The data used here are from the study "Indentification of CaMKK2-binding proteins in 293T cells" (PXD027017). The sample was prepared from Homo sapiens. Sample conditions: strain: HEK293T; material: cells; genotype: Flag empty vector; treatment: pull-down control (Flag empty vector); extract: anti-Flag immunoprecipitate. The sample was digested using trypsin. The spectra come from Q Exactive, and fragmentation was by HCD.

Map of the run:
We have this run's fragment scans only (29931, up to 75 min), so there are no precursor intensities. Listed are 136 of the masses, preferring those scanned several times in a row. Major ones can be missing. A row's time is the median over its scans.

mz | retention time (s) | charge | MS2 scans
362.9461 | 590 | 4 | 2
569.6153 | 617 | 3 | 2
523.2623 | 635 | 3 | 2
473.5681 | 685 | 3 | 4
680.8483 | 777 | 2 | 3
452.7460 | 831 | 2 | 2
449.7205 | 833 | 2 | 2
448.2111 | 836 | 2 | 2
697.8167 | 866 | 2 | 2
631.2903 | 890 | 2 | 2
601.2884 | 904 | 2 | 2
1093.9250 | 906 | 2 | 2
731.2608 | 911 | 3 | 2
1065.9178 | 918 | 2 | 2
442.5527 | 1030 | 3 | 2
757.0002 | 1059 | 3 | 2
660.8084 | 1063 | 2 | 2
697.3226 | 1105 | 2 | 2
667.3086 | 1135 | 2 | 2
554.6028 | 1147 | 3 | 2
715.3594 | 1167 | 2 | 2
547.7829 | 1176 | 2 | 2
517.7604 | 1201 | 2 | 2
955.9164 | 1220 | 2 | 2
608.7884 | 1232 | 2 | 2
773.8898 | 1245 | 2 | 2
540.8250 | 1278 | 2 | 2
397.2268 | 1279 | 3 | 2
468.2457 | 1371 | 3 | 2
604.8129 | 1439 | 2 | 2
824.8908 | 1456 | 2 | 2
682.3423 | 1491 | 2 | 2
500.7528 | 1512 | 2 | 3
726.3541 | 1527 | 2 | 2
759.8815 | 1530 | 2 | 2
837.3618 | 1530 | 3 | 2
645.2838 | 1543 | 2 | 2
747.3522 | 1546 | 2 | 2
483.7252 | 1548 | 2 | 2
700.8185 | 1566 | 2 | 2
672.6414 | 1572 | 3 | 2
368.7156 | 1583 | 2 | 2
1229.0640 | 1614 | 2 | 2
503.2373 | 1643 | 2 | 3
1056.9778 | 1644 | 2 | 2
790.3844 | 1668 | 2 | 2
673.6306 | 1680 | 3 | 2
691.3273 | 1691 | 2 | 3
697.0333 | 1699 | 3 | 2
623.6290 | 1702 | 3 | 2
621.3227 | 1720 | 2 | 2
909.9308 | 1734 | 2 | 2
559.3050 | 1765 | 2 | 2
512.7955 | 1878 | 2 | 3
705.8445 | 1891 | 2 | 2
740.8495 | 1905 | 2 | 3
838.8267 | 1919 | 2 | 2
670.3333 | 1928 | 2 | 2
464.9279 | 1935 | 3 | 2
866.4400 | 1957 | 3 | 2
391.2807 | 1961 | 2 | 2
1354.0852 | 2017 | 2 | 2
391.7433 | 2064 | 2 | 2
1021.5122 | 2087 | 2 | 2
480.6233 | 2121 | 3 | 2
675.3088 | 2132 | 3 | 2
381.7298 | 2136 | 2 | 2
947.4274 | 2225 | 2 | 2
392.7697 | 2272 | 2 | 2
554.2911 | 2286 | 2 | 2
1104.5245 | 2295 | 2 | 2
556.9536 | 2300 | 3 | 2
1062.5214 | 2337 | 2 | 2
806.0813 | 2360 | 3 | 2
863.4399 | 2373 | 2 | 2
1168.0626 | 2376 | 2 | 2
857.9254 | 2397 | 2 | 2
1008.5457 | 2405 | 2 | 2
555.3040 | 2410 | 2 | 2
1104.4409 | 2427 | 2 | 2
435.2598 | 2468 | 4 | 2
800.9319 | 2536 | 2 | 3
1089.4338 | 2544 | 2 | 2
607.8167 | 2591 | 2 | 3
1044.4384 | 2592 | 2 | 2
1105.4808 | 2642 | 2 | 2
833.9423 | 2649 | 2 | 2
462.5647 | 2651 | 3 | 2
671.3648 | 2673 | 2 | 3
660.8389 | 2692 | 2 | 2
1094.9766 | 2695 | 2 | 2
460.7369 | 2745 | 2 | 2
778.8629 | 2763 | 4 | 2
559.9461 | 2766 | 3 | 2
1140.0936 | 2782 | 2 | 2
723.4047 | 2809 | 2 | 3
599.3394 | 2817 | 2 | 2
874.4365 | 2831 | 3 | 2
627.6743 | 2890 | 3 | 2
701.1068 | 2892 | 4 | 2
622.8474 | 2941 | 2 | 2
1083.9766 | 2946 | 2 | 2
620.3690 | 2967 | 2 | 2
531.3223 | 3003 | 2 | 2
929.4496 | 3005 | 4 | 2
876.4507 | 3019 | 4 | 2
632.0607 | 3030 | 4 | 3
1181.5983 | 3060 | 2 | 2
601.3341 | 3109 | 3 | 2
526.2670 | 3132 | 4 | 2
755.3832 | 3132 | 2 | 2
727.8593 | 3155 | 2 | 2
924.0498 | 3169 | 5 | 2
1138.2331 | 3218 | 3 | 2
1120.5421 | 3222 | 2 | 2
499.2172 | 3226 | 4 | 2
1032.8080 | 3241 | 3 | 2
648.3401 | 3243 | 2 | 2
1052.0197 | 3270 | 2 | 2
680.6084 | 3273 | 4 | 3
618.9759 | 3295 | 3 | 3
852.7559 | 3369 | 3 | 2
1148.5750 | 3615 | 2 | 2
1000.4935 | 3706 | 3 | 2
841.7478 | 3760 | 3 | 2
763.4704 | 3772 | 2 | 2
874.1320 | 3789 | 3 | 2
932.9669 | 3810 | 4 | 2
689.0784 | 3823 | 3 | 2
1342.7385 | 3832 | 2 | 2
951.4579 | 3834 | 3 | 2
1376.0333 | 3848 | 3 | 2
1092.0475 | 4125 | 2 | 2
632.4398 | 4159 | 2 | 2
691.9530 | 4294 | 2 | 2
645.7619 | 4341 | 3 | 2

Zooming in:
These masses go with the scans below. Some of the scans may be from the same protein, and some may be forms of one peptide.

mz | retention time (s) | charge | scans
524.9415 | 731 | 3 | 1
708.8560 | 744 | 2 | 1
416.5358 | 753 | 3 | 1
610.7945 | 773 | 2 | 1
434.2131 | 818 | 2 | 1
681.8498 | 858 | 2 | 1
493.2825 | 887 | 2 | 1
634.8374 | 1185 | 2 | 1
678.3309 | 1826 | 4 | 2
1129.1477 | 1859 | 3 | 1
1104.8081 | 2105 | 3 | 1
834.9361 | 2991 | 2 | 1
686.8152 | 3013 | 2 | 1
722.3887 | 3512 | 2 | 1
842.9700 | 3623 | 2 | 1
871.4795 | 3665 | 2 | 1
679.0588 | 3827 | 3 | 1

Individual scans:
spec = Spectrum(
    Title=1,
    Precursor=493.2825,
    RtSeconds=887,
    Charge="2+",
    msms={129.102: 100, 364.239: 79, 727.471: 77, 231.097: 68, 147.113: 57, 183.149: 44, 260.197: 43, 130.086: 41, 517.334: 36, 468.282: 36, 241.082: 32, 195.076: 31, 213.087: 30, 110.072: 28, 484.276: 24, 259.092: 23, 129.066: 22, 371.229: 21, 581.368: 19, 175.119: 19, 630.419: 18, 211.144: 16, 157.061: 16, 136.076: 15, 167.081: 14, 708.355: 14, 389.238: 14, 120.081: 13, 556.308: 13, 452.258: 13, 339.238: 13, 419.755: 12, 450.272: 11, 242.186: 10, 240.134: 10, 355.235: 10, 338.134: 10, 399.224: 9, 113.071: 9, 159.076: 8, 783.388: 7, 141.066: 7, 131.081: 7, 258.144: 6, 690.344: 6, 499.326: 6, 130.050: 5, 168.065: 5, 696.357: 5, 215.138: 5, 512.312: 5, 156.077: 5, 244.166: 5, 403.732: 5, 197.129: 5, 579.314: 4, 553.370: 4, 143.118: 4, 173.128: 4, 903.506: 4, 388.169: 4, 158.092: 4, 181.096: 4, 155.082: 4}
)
Fragment annotation: 129.10: y1-H2O, 130.09: y1-NH3, 147.11: y1, 183.15: internal-PI-CO, 211.14: internal-PI, 231.10: a2, 240.13: internal-KE-H2O, 241.08: b2-H2O, 242.19: y2-H2O, 258.14: internal-KE, 259.09: b2, 260.20: y2, 338.13: b3-H2O, 339.24: internal-PIK, 355.24: y6-H2O++, 364.24: y6++, 371.23: y3-H2O, 389.24: y3, 419.76: y7-H2O++, 468.28: internal-EPIK, 484.28: precursor-H2O++, 499.33: y4-H2O, 517.33: y4, 579.31: b5-H2O, 581.37: internal-PIKEI, 630.42: y5, 708.36: b6-H2O, 727.47: y6
Candidate: EEPIKEIK
Probability: 99%
Runners-up: none

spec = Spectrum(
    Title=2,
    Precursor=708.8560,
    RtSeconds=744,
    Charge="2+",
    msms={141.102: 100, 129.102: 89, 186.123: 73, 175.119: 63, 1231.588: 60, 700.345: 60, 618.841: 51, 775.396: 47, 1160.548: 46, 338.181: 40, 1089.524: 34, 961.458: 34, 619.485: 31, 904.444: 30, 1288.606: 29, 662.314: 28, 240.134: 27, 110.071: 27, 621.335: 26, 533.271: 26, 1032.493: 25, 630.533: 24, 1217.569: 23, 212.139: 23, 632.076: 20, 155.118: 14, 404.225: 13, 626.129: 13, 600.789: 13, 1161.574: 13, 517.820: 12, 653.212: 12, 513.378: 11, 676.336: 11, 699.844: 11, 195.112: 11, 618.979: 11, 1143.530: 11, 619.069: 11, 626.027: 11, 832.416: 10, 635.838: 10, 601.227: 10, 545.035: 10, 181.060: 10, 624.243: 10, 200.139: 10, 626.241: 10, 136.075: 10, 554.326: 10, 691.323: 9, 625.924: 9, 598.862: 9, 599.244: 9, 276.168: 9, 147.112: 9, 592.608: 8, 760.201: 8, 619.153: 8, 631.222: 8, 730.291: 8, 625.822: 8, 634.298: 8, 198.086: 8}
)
Fragment annotation: 175.12: y1, 240.13: b2-NH3, 276.17: y2, 404.23: y3, 533.27: y4, 662.31: y5, 699.84: precursor-H2O++, 700.35: precursor-NH3++, 775.40: y6, 904.44: y7, 1032.49: y8, 1143.53: y9-NH3, 1160.55: y9, 1231.59: y10
Candidate: K(+57.02)AQQELEEQTR
Probability: 35%
Runners-up: (+57.02)-KAQQELEEQTR, 35%; KAQQE(+57.02)LEEQTR, 5%

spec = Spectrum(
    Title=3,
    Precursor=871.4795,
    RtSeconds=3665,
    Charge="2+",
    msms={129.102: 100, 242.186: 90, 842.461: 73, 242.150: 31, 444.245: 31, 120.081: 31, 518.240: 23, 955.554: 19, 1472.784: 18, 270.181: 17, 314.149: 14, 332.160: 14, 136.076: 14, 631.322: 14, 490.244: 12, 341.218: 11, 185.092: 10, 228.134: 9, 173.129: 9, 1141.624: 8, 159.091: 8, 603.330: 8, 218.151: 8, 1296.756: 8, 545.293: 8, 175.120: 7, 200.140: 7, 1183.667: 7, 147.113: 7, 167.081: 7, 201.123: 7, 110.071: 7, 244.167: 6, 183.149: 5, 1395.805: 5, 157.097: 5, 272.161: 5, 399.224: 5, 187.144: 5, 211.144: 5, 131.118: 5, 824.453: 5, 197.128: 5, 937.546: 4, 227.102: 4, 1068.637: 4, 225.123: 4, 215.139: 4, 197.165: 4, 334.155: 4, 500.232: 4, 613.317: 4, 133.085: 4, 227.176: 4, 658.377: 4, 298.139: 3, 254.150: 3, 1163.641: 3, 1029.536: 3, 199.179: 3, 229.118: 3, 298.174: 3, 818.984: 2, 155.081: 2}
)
Fragment annotation: 120.08: Imm-F, 129.10: a1, 147.11: y1, 157.10: b1, 159.09: Imm-W, 167.08: internal-PS-H2O, 183.15: internal-LP-CO, 185.09: internal-PS, 187.14: internal-LT-CO, 197.13: internal-LT-H2O, 200.14: y2-H2O, 201.12: y2-NH3, 211.14: internal-LP, 215.14: internal-LT, 218.15: y2, 227.10: internal-PE, 242.19: a2, 270.18: b2, 298.14: internal-PEA, 298.17: internal-LPS, 314.15: internal-PSF-H2O, 332.16: internal-PSF, 334.16: internal-FW, 399.22: internal-PSLT, 444.25: y4, 518.24: internal-PSFW, 545.29: y5, 631.32: internal-PSFWI, 658.38: y6, 824.45: y8-H2O, 842.46: y8, 955.55: y9, 1141.62: y10, 1472.78: y13
Candidate: (+57.02)-VLPSFWIPSLTPEAK
Probability: 90%
Runners-up: none

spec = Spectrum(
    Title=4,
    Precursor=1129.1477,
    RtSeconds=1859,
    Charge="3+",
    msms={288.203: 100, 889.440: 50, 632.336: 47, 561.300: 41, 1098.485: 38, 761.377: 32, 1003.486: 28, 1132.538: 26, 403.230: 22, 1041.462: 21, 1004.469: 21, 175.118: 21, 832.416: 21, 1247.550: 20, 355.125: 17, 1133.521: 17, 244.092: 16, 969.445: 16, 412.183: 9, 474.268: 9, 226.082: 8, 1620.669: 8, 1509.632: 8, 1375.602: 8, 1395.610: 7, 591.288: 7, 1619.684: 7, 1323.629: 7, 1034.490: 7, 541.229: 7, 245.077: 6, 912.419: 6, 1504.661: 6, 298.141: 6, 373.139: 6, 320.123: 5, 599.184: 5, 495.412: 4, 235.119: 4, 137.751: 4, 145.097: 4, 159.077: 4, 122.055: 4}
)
Fragment annotation: 145.10: a2, 159.08: internal-AS, 175.12: y1, 226.08: internal-EN-H2O, 244.09: internal-EN, 245.08: internal-DE, 288.20: y2, 298.14: internal-AEP, 320.12: b3, 403.23: y3, 412.18: internal-PAEN, 474.27: y4, 541.23: internal-PAENE, 561.30: y5, 591.29: internal-PH(+57.02)VAE, 632.34: y6, 761.38: y7, 832.42: y8, 889.44: y9, 969.45: b9, 1003.49: y10, 1034.49: b10-CH4SO, 1098.49: b10, 1132.54: y11, 1247.55: y12, 1375.60: y13, 1395.61: b13, 1504.66: y14, 1619.68: y15, 1620.67: b15-H2O
Candidate: TAM(+15.99)STPH(+57.02)VAEPAENEQDEQDENGAEASADLR
Probability: 50%
Runners-up: (+57.02)-TAM(+15.99)STPHVAEPAENEQDEQDENGAEASADLR, 10%

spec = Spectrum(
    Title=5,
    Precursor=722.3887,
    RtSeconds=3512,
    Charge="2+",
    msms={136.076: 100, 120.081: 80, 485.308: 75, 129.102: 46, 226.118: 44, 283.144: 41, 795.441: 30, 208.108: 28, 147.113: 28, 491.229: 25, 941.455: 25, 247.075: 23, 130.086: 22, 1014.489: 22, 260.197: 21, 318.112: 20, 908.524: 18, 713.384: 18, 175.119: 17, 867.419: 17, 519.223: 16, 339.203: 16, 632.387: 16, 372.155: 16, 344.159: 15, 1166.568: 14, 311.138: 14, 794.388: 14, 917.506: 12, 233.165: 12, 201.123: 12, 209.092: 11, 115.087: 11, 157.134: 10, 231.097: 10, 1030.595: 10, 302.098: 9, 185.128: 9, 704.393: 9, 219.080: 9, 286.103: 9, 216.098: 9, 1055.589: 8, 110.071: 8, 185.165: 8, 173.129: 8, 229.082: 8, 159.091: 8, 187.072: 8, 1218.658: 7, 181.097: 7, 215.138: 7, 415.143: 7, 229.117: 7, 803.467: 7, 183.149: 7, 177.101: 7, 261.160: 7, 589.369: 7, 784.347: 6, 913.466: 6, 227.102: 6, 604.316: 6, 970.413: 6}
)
Fragment annotation: 120.08: Imm-F, 129.10: y1-H2O, 130.09: y1-NH3, 136.08: Imm-Y, 147.11: y1, 208.11: b2-H2O, 209.09: b2-NH3, 226.12: b2, 233.17: internal-FI-CO, 260.20: y2, 261.16: internal-FI, 283.14: internal-YF-CO, 311.14: internal-YF, 339.20: internal-PQI, 372.16: b3-NH3, 485.31: y4, 519.22: b4-NH3, 713.38: precursor-H2O++, 794.39: b6-H2O, 795.44: y6, 908.52: y7, 941.46: b7-H2O, 1055.59: y8, 1166.57: b9-H2O, 1218.66: y9
Candidate: QPYFIYFPQIK
Probability: 99%
Runners-up: none

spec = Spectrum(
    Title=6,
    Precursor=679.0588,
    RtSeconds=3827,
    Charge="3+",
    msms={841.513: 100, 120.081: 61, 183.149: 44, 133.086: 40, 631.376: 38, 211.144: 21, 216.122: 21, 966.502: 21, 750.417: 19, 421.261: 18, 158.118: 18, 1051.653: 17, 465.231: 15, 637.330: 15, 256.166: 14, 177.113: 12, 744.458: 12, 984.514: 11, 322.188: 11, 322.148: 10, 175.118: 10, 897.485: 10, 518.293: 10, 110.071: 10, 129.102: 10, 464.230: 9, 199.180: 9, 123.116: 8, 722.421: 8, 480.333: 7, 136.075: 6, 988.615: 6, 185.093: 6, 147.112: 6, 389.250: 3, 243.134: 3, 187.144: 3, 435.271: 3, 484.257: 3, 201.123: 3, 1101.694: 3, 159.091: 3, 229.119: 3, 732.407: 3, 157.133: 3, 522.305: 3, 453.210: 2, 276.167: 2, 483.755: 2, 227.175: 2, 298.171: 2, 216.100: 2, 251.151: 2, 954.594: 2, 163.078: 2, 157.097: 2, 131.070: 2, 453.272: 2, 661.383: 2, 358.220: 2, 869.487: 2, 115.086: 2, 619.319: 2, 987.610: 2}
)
Fragment annotation: 110.07: Imm-H, 120.08: Imm-F, 157.10: internal-SP-CO, 157.13: a2, 175.12: y1, 183.15: internal-PL-CO, 185.09: internal-SP, 199.18: internal-IL-CO, 201.12: internal-LS, 211.14: internal-PL, 227.18: internal-IL, 229.12: internal-DL, 243.13: internal-LE, 251.15: internal-LH, 276.17: y2, 322.19: b3, 389.25: y3, 421.26: y7++, 435.27: b4, 453.21: internal-HLSD, 453.27: internal-PILE, 483.76: b9-H2O++, 518.29: y4, 522.31: b5, 619.32: b6-H2O, 631.38: y5, 637.33: b6, 722.42: a7, 732.41: b7-H2O, 744.46: y6, 750.42: b7, 841.51: y7, 869.49: a8, 897.49: b8, 954.59: y8, 966.50: b9-H2O, 984.51: b9, 1051.65: y9
Candidate: ALHLSDLFSPLPILELTR
Probability: 99%
Runners-up: none

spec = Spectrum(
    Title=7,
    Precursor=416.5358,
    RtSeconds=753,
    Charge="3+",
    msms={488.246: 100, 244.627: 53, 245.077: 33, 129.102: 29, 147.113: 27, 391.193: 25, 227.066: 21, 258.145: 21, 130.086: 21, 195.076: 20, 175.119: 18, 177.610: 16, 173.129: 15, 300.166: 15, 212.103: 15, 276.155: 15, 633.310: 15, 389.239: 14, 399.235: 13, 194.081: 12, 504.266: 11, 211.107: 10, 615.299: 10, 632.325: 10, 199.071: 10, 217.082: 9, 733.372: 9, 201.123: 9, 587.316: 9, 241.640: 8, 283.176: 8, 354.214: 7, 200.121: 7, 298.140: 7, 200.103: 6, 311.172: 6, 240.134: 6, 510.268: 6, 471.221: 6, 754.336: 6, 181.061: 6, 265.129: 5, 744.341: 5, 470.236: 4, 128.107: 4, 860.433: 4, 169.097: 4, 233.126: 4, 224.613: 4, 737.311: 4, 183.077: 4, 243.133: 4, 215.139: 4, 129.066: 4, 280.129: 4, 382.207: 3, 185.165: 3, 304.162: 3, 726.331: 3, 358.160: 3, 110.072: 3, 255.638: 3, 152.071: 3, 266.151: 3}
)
Fragment annotation: 129.10: y1-H2O, 130.09: y1-NH3, 147.11: y1, 183.08: b2-NH3, 200.10: b2, 258.15: y2-H2O, 276.16: y2, 358.16: internal-EDL, 389.24: y3, 504.27: y4, 633.31: y5, 744.34: b6, 860.43: y7
Candidate: AQM(+57.02)VQEDLEK
Probability: 55%
Runners-up: (+57.02)-AQMVQEDLEK, 15%

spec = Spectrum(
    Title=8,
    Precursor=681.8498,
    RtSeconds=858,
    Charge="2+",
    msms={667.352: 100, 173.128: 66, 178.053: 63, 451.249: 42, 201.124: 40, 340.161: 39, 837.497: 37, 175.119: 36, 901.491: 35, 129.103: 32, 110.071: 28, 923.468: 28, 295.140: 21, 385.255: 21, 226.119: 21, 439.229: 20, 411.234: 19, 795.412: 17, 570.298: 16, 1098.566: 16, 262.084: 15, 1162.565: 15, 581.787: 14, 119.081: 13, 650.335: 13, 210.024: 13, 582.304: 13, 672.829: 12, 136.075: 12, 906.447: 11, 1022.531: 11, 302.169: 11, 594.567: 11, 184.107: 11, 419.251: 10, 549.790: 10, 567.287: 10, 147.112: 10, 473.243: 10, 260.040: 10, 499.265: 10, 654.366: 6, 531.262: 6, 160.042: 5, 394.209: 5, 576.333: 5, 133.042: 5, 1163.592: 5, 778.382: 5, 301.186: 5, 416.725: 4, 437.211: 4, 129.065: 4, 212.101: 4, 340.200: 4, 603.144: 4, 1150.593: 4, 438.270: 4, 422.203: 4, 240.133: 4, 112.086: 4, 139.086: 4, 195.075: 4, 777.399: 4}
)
Fragment annotation: 112.09: Imm-R-NH3, 133.04: Imm-C(cam), 173.13: a2, 175.12: y1, 201.12: b2, 302.17: b3, 385.26: y3, 394.21: y7-NH3++, 419.25: y8-CH4SO++, 451.25: y8++, 499.27: y9-CH4SO++, 531.26: y9++, 549.79: y10-CH4SO++, 581.79: y10++, 837.50: y8-CH4SO, 901.49: y8, 1098.57: y10-CH4SO, 1162.57: y10
Candidate: TVTC(+57.02)PM(+15.99)SGKPLR
Probability: 90%
Runners-up: none

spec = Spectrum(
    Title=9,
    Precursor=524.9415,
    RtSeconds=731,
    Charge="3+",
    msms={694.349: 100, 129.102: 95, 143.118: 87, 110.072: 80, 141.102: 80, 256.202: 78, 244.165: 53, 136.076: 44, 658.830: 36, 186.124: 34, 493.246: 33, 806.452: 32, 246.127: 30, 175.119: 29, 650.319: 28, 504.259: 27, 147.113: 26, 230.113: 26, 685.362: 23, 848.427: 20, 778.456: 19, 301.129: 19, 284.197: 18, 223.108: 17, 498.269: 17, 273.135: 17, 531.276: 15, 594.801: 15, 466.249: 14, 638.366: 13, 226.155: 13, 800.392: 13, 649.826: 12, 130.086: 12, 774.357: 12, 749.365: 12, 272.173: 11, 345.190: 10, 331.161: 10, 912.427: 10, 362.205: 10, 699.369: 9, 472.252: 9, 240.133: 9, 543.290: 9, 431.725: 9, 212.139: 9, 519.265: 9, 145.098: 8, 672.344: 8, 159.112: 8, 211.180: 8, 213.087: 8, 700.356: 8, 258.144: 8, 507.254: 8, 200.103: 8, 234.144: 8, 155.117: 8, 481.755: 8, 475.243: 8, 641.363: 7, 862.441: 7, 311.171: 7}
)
Fragment annotation: 175.12: y1, 240.13: b2-NH3, 345.19: y5++, 466.25: y7++, 519.27: precursor-NH3+++, 594.80: y9++, 649.83: y10-H2O++, 650.32: y10-NH3++, 658.83: y10++, 672.34: y5-NH3, 694.35: y11++
Candidate: K(+57.02)AQQELEEQTRR
Probability: 75%
Runners-up: (+57.02)-KAQQELEEQTRR, 15%

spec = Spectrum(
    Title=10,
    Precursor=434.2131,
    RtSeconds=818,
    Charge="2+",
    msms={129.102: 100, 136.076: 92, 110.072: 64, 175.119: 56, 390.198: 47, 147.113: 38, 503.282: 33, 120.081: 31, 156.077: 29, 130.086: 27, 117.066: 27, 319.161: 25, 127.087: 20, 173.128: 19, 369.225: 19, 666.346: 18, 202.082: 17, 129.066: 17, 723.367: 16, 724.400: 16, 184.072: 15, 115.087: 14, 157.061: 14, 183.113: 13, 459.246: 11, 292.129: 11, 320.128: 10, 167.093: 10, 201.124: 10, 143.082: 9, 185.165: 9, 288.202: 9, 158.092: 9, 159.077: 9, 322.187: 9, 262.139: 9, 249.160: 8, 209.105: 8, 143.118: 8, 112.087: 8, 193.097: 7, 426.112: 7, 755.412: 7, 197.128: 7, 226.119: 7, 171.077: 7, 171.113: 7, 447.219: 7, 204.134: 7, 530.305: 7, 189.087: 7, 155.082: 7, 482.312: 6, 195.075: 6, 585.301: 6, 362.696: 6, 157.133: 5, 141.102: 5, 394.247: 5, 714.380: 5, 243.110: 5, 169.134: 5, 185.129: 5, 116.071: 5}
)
Fragment annotation: 117.07: a1, 129.10: y1-H2O, 130.09: y1-NH3, 136.08: Imm-Y, 147.11: y1, 184.07: b2-H2O, 202.08: b2, 262.14: y2, 319.16: y3, 390.20: y4, 503.28: y5, 666.35: y6, 723.37: y7
Candidate: (+57.02)-SGYLAGDK
Probability: 85%
Runners-up: none

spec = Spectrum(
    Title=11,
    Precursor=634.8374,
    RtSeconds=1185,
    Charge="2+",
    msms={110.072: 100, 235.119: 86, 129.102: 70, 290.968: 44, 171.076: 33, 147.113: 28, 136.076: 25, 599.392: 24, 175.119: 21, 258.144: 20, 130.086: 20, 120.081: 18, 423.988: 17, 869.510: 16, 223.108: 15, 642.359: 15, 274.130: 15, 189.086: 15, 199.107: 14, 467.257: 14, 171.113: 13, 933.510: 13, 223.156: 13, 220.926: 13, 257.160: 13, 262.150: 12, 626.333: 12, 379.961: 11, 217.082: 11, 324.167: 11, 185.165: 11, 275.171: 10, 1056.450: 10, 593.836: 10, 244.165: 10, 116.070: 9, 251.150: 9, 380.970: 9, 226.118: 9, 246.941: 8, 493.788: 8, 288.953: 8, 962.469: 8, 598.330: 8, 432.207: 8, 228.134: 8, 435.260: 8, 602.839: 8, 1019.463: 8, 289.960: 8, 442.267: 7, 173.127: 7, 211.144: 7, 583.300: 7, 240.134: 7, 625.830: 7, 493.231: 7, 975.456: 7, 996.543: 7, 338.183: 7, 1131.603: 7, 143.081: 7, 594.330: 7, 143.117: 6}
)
Fragment annotation: 110.07: Imm-H, 129.10: y1-H2O, 130.09: y1-NH3, 147.11: y1, 235.12: b2, 257.16: y2-H2O, 258.14: y2-NH3, 275.17: y2, 432.21: b8-H2O++, 435.26: y8-CH4SO++, 442.27: internal-LSIQ, 467.26: y8++, 602.84: precursor-CH4SO++, 625.83: precursor-H2O++, 869.51: y8-CH4SO, 933.51: y8, 1131.60: y10
Candidate: HPTPTM(+15.99)LSIQK
Probability: 99%
Runners-up: none

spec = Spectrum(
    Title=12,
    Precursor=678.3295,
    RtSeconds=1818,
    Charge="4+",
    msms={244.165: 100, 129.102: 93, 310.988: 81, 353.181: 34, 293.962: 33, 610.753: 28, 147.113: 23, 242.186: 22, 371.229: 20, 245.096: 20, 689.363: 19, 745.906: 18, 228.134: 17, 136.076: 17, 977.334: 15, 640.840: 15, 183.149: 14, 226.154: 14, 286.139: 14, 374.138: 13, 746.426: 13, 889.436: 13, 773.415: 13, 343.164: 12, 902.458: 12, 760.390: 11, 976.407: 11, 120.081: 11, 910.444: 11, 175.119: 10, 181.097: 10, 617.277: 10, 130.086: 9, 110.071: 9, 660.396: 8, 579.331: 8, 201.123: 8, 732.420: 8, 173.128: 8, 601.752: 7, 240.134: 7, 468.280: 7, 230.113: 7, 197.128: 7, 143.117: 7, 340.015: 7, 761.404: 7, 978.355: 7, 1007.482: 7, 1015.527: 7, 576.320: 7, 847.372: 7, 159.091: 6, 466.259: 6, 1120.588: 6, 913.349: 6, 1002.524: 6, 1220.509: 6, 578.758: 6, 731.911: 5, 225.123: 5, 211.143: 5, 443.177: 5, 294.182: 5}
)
Fragment annotation: 129.10: y1-H2O, 130.09: y1-NH3, 147.11: y1, 226.15: y2-H2O, 242.19: b2, 244.17: y2, 371.23: b3, 374.14: internal-PM(+15.99)E, 443.18: internal-EPSE, 468.28: b4, 576.32: b10++, 601.75: y10-H2O++, 610.75: y10++, 617.28: y5, 640.84: b11++, 689.36: b12++, 745.91: b13++, 847.37: y7, 976.41: y8, 1220.51: y10
Candidate: IKEPIKEPSEEPLPM(+15.99)ETEEEDPK
Probability: 99%
Runners-up: none

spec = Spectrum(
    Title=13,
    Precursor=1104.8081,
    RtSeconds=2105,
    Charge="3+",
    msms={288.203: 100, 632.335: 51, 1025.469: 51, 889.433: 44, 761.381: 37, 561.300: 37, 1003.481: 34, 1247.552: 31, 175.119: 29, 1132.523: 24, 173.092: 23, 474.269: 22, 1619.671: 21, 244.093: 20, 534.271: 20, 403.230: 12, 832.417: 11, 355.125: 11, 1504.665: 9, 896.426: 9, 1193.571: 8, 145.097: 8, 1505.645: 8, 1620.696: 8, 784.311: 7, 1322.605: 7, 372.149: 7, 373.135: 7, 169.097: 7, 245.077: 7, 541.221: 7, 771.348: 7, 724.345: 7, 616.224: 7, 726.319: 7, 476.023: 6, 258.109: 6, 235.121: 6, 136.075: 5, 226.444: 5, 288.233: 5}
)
Fragment annotation: 145.10: a2, 169.10: internal-PA, 173.09: b2, 175.12: y1, 235.12: internal-PH, 244.09: internal-EN, 245.08: internal-DE, 258.11: internal-EQ, 288.20: y2, 355.13: internal-ENE-H2O, 372.15: internal-NEQ, 373.14: internal-ENE, 403.23: y3, 474.27: y4, 541.22: internal-PAENE, 561.30: y5, 632.34: y6, 726.32: b7, 761.38: y7, 832.42: y8, 889.43: y9, 896.43: b9, 1003.48: y10, 1025.47: b10, 1132.52: y11, 1193.57: b12, 1247.55: y12, 1322.61: b13, 1504.67: y14, 1619.67: y15
Candidate: TAMSTPHVAEPAENEQDEQDENGAEASADLR
Probability: 99%
Runners-up: none

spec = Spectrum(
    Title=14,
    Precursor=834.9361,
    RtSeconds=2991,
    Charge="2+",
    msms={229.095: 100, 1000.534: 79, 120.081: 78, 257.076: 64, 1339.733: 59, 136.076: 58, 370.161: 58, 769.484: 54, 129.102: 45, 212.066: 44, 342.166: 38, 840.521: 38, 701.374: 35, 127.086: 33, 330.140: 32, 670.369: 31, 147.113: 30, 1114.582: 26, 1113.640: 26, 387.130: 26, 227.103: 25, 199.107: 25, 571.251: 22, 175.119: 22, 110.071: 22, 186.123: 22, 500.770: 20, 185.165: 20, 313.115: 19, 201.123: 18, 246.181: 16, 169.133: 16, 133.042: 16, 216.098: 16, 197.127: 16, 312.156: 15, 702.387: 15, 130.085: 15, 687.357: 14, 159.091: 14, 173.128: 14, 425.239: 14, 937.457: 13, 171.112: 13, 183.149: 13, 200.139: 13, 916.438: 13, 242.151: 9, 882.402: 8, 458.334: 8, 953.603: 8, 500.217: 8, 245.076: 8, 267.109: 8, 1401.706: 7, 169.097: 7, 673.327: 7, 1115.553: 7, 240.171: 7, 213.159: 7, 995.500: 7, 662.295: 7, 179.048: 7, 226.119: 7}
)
Fragment annotation: 129.10: y1-H2O, 130.09: y1-NH3, 133.04: Imm-C(cam), 147.11: y1, 212.07: b2-NH3, 229.10: b2, 246.18: y2, 312.16: internal-PVD, 313.12: b3-NH3, 330.14: b3, 425.24: internal-PVDL, 458.33: y4, 500.22: internal-PEC(+57.02)L, 571.25: internal-PEC(+57.02)LA, 670.37: y12++, 769.48: y7, 840.52: y8, 953.60: y9, 1113.64: y10, 1339.73: y12
Candidate: NNTPEC(+57.02)LAPVDLVVK
Probability: 99%
Runners-up: none

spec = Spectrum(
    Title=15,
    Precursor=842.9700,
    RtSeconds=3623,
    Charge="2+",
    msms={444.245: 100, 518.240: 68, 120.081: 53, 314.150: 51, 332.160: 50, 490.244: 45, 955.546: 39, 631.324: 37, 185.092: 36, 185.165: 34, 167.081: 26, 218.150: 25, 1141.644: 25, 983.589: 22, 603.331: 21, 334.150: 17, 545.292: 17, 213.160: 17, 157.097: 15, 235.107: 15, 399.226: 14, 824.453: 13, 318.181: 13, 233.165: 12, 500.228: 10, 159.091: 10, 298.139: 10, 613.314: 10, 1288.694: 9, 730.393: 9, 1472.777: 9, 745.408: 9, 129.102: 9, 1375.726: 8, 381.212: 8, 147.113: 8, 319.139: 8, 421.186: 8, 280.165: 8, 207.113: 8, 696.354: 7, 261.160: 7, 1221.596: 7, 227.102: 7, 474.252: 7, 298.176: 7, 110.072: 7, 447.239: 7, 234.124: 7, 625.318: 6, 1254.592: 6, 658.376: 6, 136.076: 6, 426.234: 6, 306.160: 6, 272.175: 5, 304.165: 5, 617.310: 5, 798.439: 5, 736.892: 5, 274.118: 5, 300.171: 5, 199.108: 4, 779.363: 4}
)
Relative to scan 3, the neutral mass is about 57.02 Da lighter. The peaks in common include that scan's y1, y2, y4, y5, y6, y9 and y13. Moved by the same mass: that scan's b2 to 213.16.
Fragment annotation: 120.08: Imm-F, 129.10: y1-H2O, 147.11: y1, 159.09: Imm-W, 185.17: a2, 213.16: b2, 218.15: y2, 280.17: internal-LPS-H2O, 298.14: internal-PEA, 298.18: internal-LPS, 314.15: internal-PSF-H2O, 332.16: internal-PSF, 399.23: internal-PSLT, 421.19: internal-SFW, 426.23: y4-H2O, 444.25: y4, 447.24: internal-FWI, 518.24: internal-PSFW, 545.29: y5, 625.32: internal-PSLTPE, 631.32: internal-PSFWI, 658.38: y6, 730.39: b6, 736.89: y13++, 745.41: y7, 824.45: y8-H2O, 955.55: y9, 1288.69: y11, 1375.73: y12, 1472.78: y13
Candidate: VLPSFWIPSLTPEAK
Probability: 99%
Runners-up: none

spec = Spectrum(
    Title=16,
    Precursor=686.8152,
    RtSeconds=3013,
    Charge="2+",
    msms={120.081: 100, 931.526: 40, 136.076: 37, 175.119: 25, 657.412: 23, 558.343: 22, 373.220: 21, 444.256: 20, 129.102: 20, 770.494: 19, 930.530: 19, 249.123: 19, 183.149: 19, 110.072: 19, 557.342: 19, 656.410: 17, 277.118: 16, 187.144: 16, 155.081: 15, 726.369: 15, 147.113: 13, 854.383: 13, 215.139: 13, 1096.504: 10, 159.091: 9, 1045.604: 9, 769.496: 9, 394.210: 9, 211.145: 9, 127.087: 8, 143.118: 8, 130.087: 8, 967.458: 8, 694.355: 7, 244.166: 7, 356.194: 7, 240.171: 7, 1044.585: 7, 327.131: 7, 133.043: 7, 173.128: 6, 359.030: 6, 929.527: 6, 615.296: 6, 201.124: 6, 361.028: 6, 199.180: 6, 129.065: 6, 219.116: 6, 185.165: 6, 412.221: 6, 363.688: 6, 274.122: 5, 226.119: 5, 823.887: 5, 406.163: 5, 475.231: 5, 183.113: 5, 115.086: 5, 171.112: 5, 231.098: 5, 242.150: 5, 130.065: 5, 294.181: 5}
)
Fragment annotation: 120.08: Imm-F, 133.04: Imm-C(cam), 175.12: y1, 249.12: a2, 277.12: b2, 406.16: b3, 475.23: y7-H2O++, 694.36: y5, 854.38: y6, 967.46: y7, 1096.50: y8
Candidate: FEELC(+57.02)SD(+57.02)LFR
Probability: 70%
Runners-up: none

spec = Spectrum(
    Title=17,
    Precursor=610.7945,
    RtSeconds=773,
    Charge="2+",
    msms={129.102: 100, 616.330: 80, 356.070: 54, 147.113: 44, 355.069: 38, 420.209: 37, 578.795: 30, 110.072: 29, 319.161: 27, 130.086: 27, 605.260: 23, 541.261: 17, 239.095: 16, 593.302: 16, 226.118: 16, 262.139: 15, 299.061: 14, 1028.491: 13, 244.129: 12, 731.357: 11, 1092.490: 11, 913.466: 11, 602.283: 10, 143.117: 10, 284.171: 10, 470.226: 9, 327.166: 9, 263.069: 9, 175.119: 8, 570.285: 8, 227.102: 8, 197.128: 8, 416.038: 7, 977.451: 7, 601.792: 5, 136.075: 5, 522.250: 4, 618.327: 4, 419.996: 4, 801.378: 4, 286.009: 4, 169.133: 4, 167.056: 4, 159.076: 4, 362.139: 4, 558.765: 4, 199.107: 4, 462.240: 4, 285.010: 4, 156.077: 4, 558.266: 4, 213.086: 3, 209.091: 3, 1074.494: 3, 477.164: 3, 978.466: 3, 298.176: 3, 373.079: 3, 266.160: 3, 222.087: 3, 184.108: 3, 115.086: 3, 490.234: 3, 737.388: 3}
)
Fragment annotation: 129.10: y1-H2O, 130.09: y1-NH3, 147.11: y1, 159.08: internal-TG, 169.13: internal-PV-CO, 197.13: internal-PV, 213.09: internal-DP, 226.12: b2-H2O, 227.10: b2-NH3, 244.13: b2, 262.14: y2, 263.07: internal-DM(+15.99), 298.18: internal-PVT, 319.16: y3, 327.17: b3-CH4SO, 362.14: internal-DM(+15.99)V, 420.21: y4, 462.24: a4, 470.23: internal-PVTGD, 477.16: internal-DM(+15.99)VD, 490.23: b4, 541.26: b5-CH4SO, 578.80: precursor-CH4SO++, 601.79: precursor-H2O++, 602.28: precursor-NH3++, 605.26: b5, 616.33: y6, 731.36: y7, 737.39: b7-CH4SO, 801.38: b7, 913.47: y9-CH4SO, 977.45: y9, 1028.49: y10-CH4SO, 1092.49: y10
Candidate: KDM(+15.99)VDPVTGDK
Probability: 99%
Runners-up: none

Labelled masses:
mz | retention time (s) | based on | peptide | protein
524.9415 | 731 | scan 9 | K(+57.02)AQQELEEQTRR (site uncertain) | MSN
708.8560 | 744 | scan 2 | K(+57.02)AQQELEEQTR (only a guess) | MSN, if the peptide is right
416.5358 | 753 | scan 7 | AQM(+57.02)VQEDLEK (uncertain) | MSN, if the peptide is right
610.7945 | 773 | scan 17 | KDM(+15.99)VDPVTGDK | NOSIP
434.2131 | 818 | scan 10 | (+57.02)-SGYLAGDK | MSN
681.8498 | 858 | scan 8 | TVTC(+57.02)PM(+15.99)SGKPLR | NOSIP
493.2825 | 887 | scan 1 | EEPIKEIK | TCERG1
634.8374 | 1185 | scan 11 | HPTPTM(+15.99)LSIQK | TCERG1
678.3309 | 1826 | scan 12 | IKEPIKEPSEEPLPM(+15.99)ETEEEDPK | TCERG1
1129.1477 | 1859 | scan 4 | TAM(+15.99)STPH(+57.02)VAEPAENEQDEQDENGAEASADLR (only a guess) | MSN, if the peptide is right
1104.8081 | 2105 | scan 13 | TAMSTPHVAEPAENEQDEQDENGAEASADLR | MSN
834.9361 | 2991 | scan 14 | NNTPEC(+57.02)LAPVDLVVK | HMCES
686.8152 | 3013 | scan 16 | FEELC(+57.02)SD(+57.02)LFR (uncertain) | HSPA1A (or a close relative), if the peptide is right
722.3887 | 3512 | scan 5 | QPYFIYFPQIK | HMCES
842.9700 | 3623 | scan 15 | VLPSFWIPSLTPEAK | NOSIP
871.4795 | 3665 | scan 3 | (+57.02)-VLPSFWIPSLTPEAK | NOSIP
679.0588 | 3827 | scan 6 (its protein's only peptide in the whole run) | ALHLSDLFSPLPILELTR | LRRC41 (rests on one peptide)

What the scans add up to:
- Scans 1, 11 and 12: 3 peptides of Transcription elongation regulator 1 (TCERG1, O14776). These scans cover residues 473-503 and 589-599 of its 1098 residues.
- Scans 3, 8, 15 and 17: 3 peptides of Nitric oxide synthase-interacting protein (NOSIP, Q9Y314). These scans cover residues 158-172, 182-193 and 257-267 of its 301 residues.
- Scans 5 and 14: 2 peptides of Abasic site processing protein HMCES (HMCES, Q96FZ2). These scans cover residues 138-148 and 261-275 of its 354 residues.
- Scans 9, 10 and 13: 3 peptides of Moesin (MSN, P26038). These scans cover residues 144-151, 360-371 and 465-495 of its 577 residues. Scans 2, 4 and 7 may belong here too.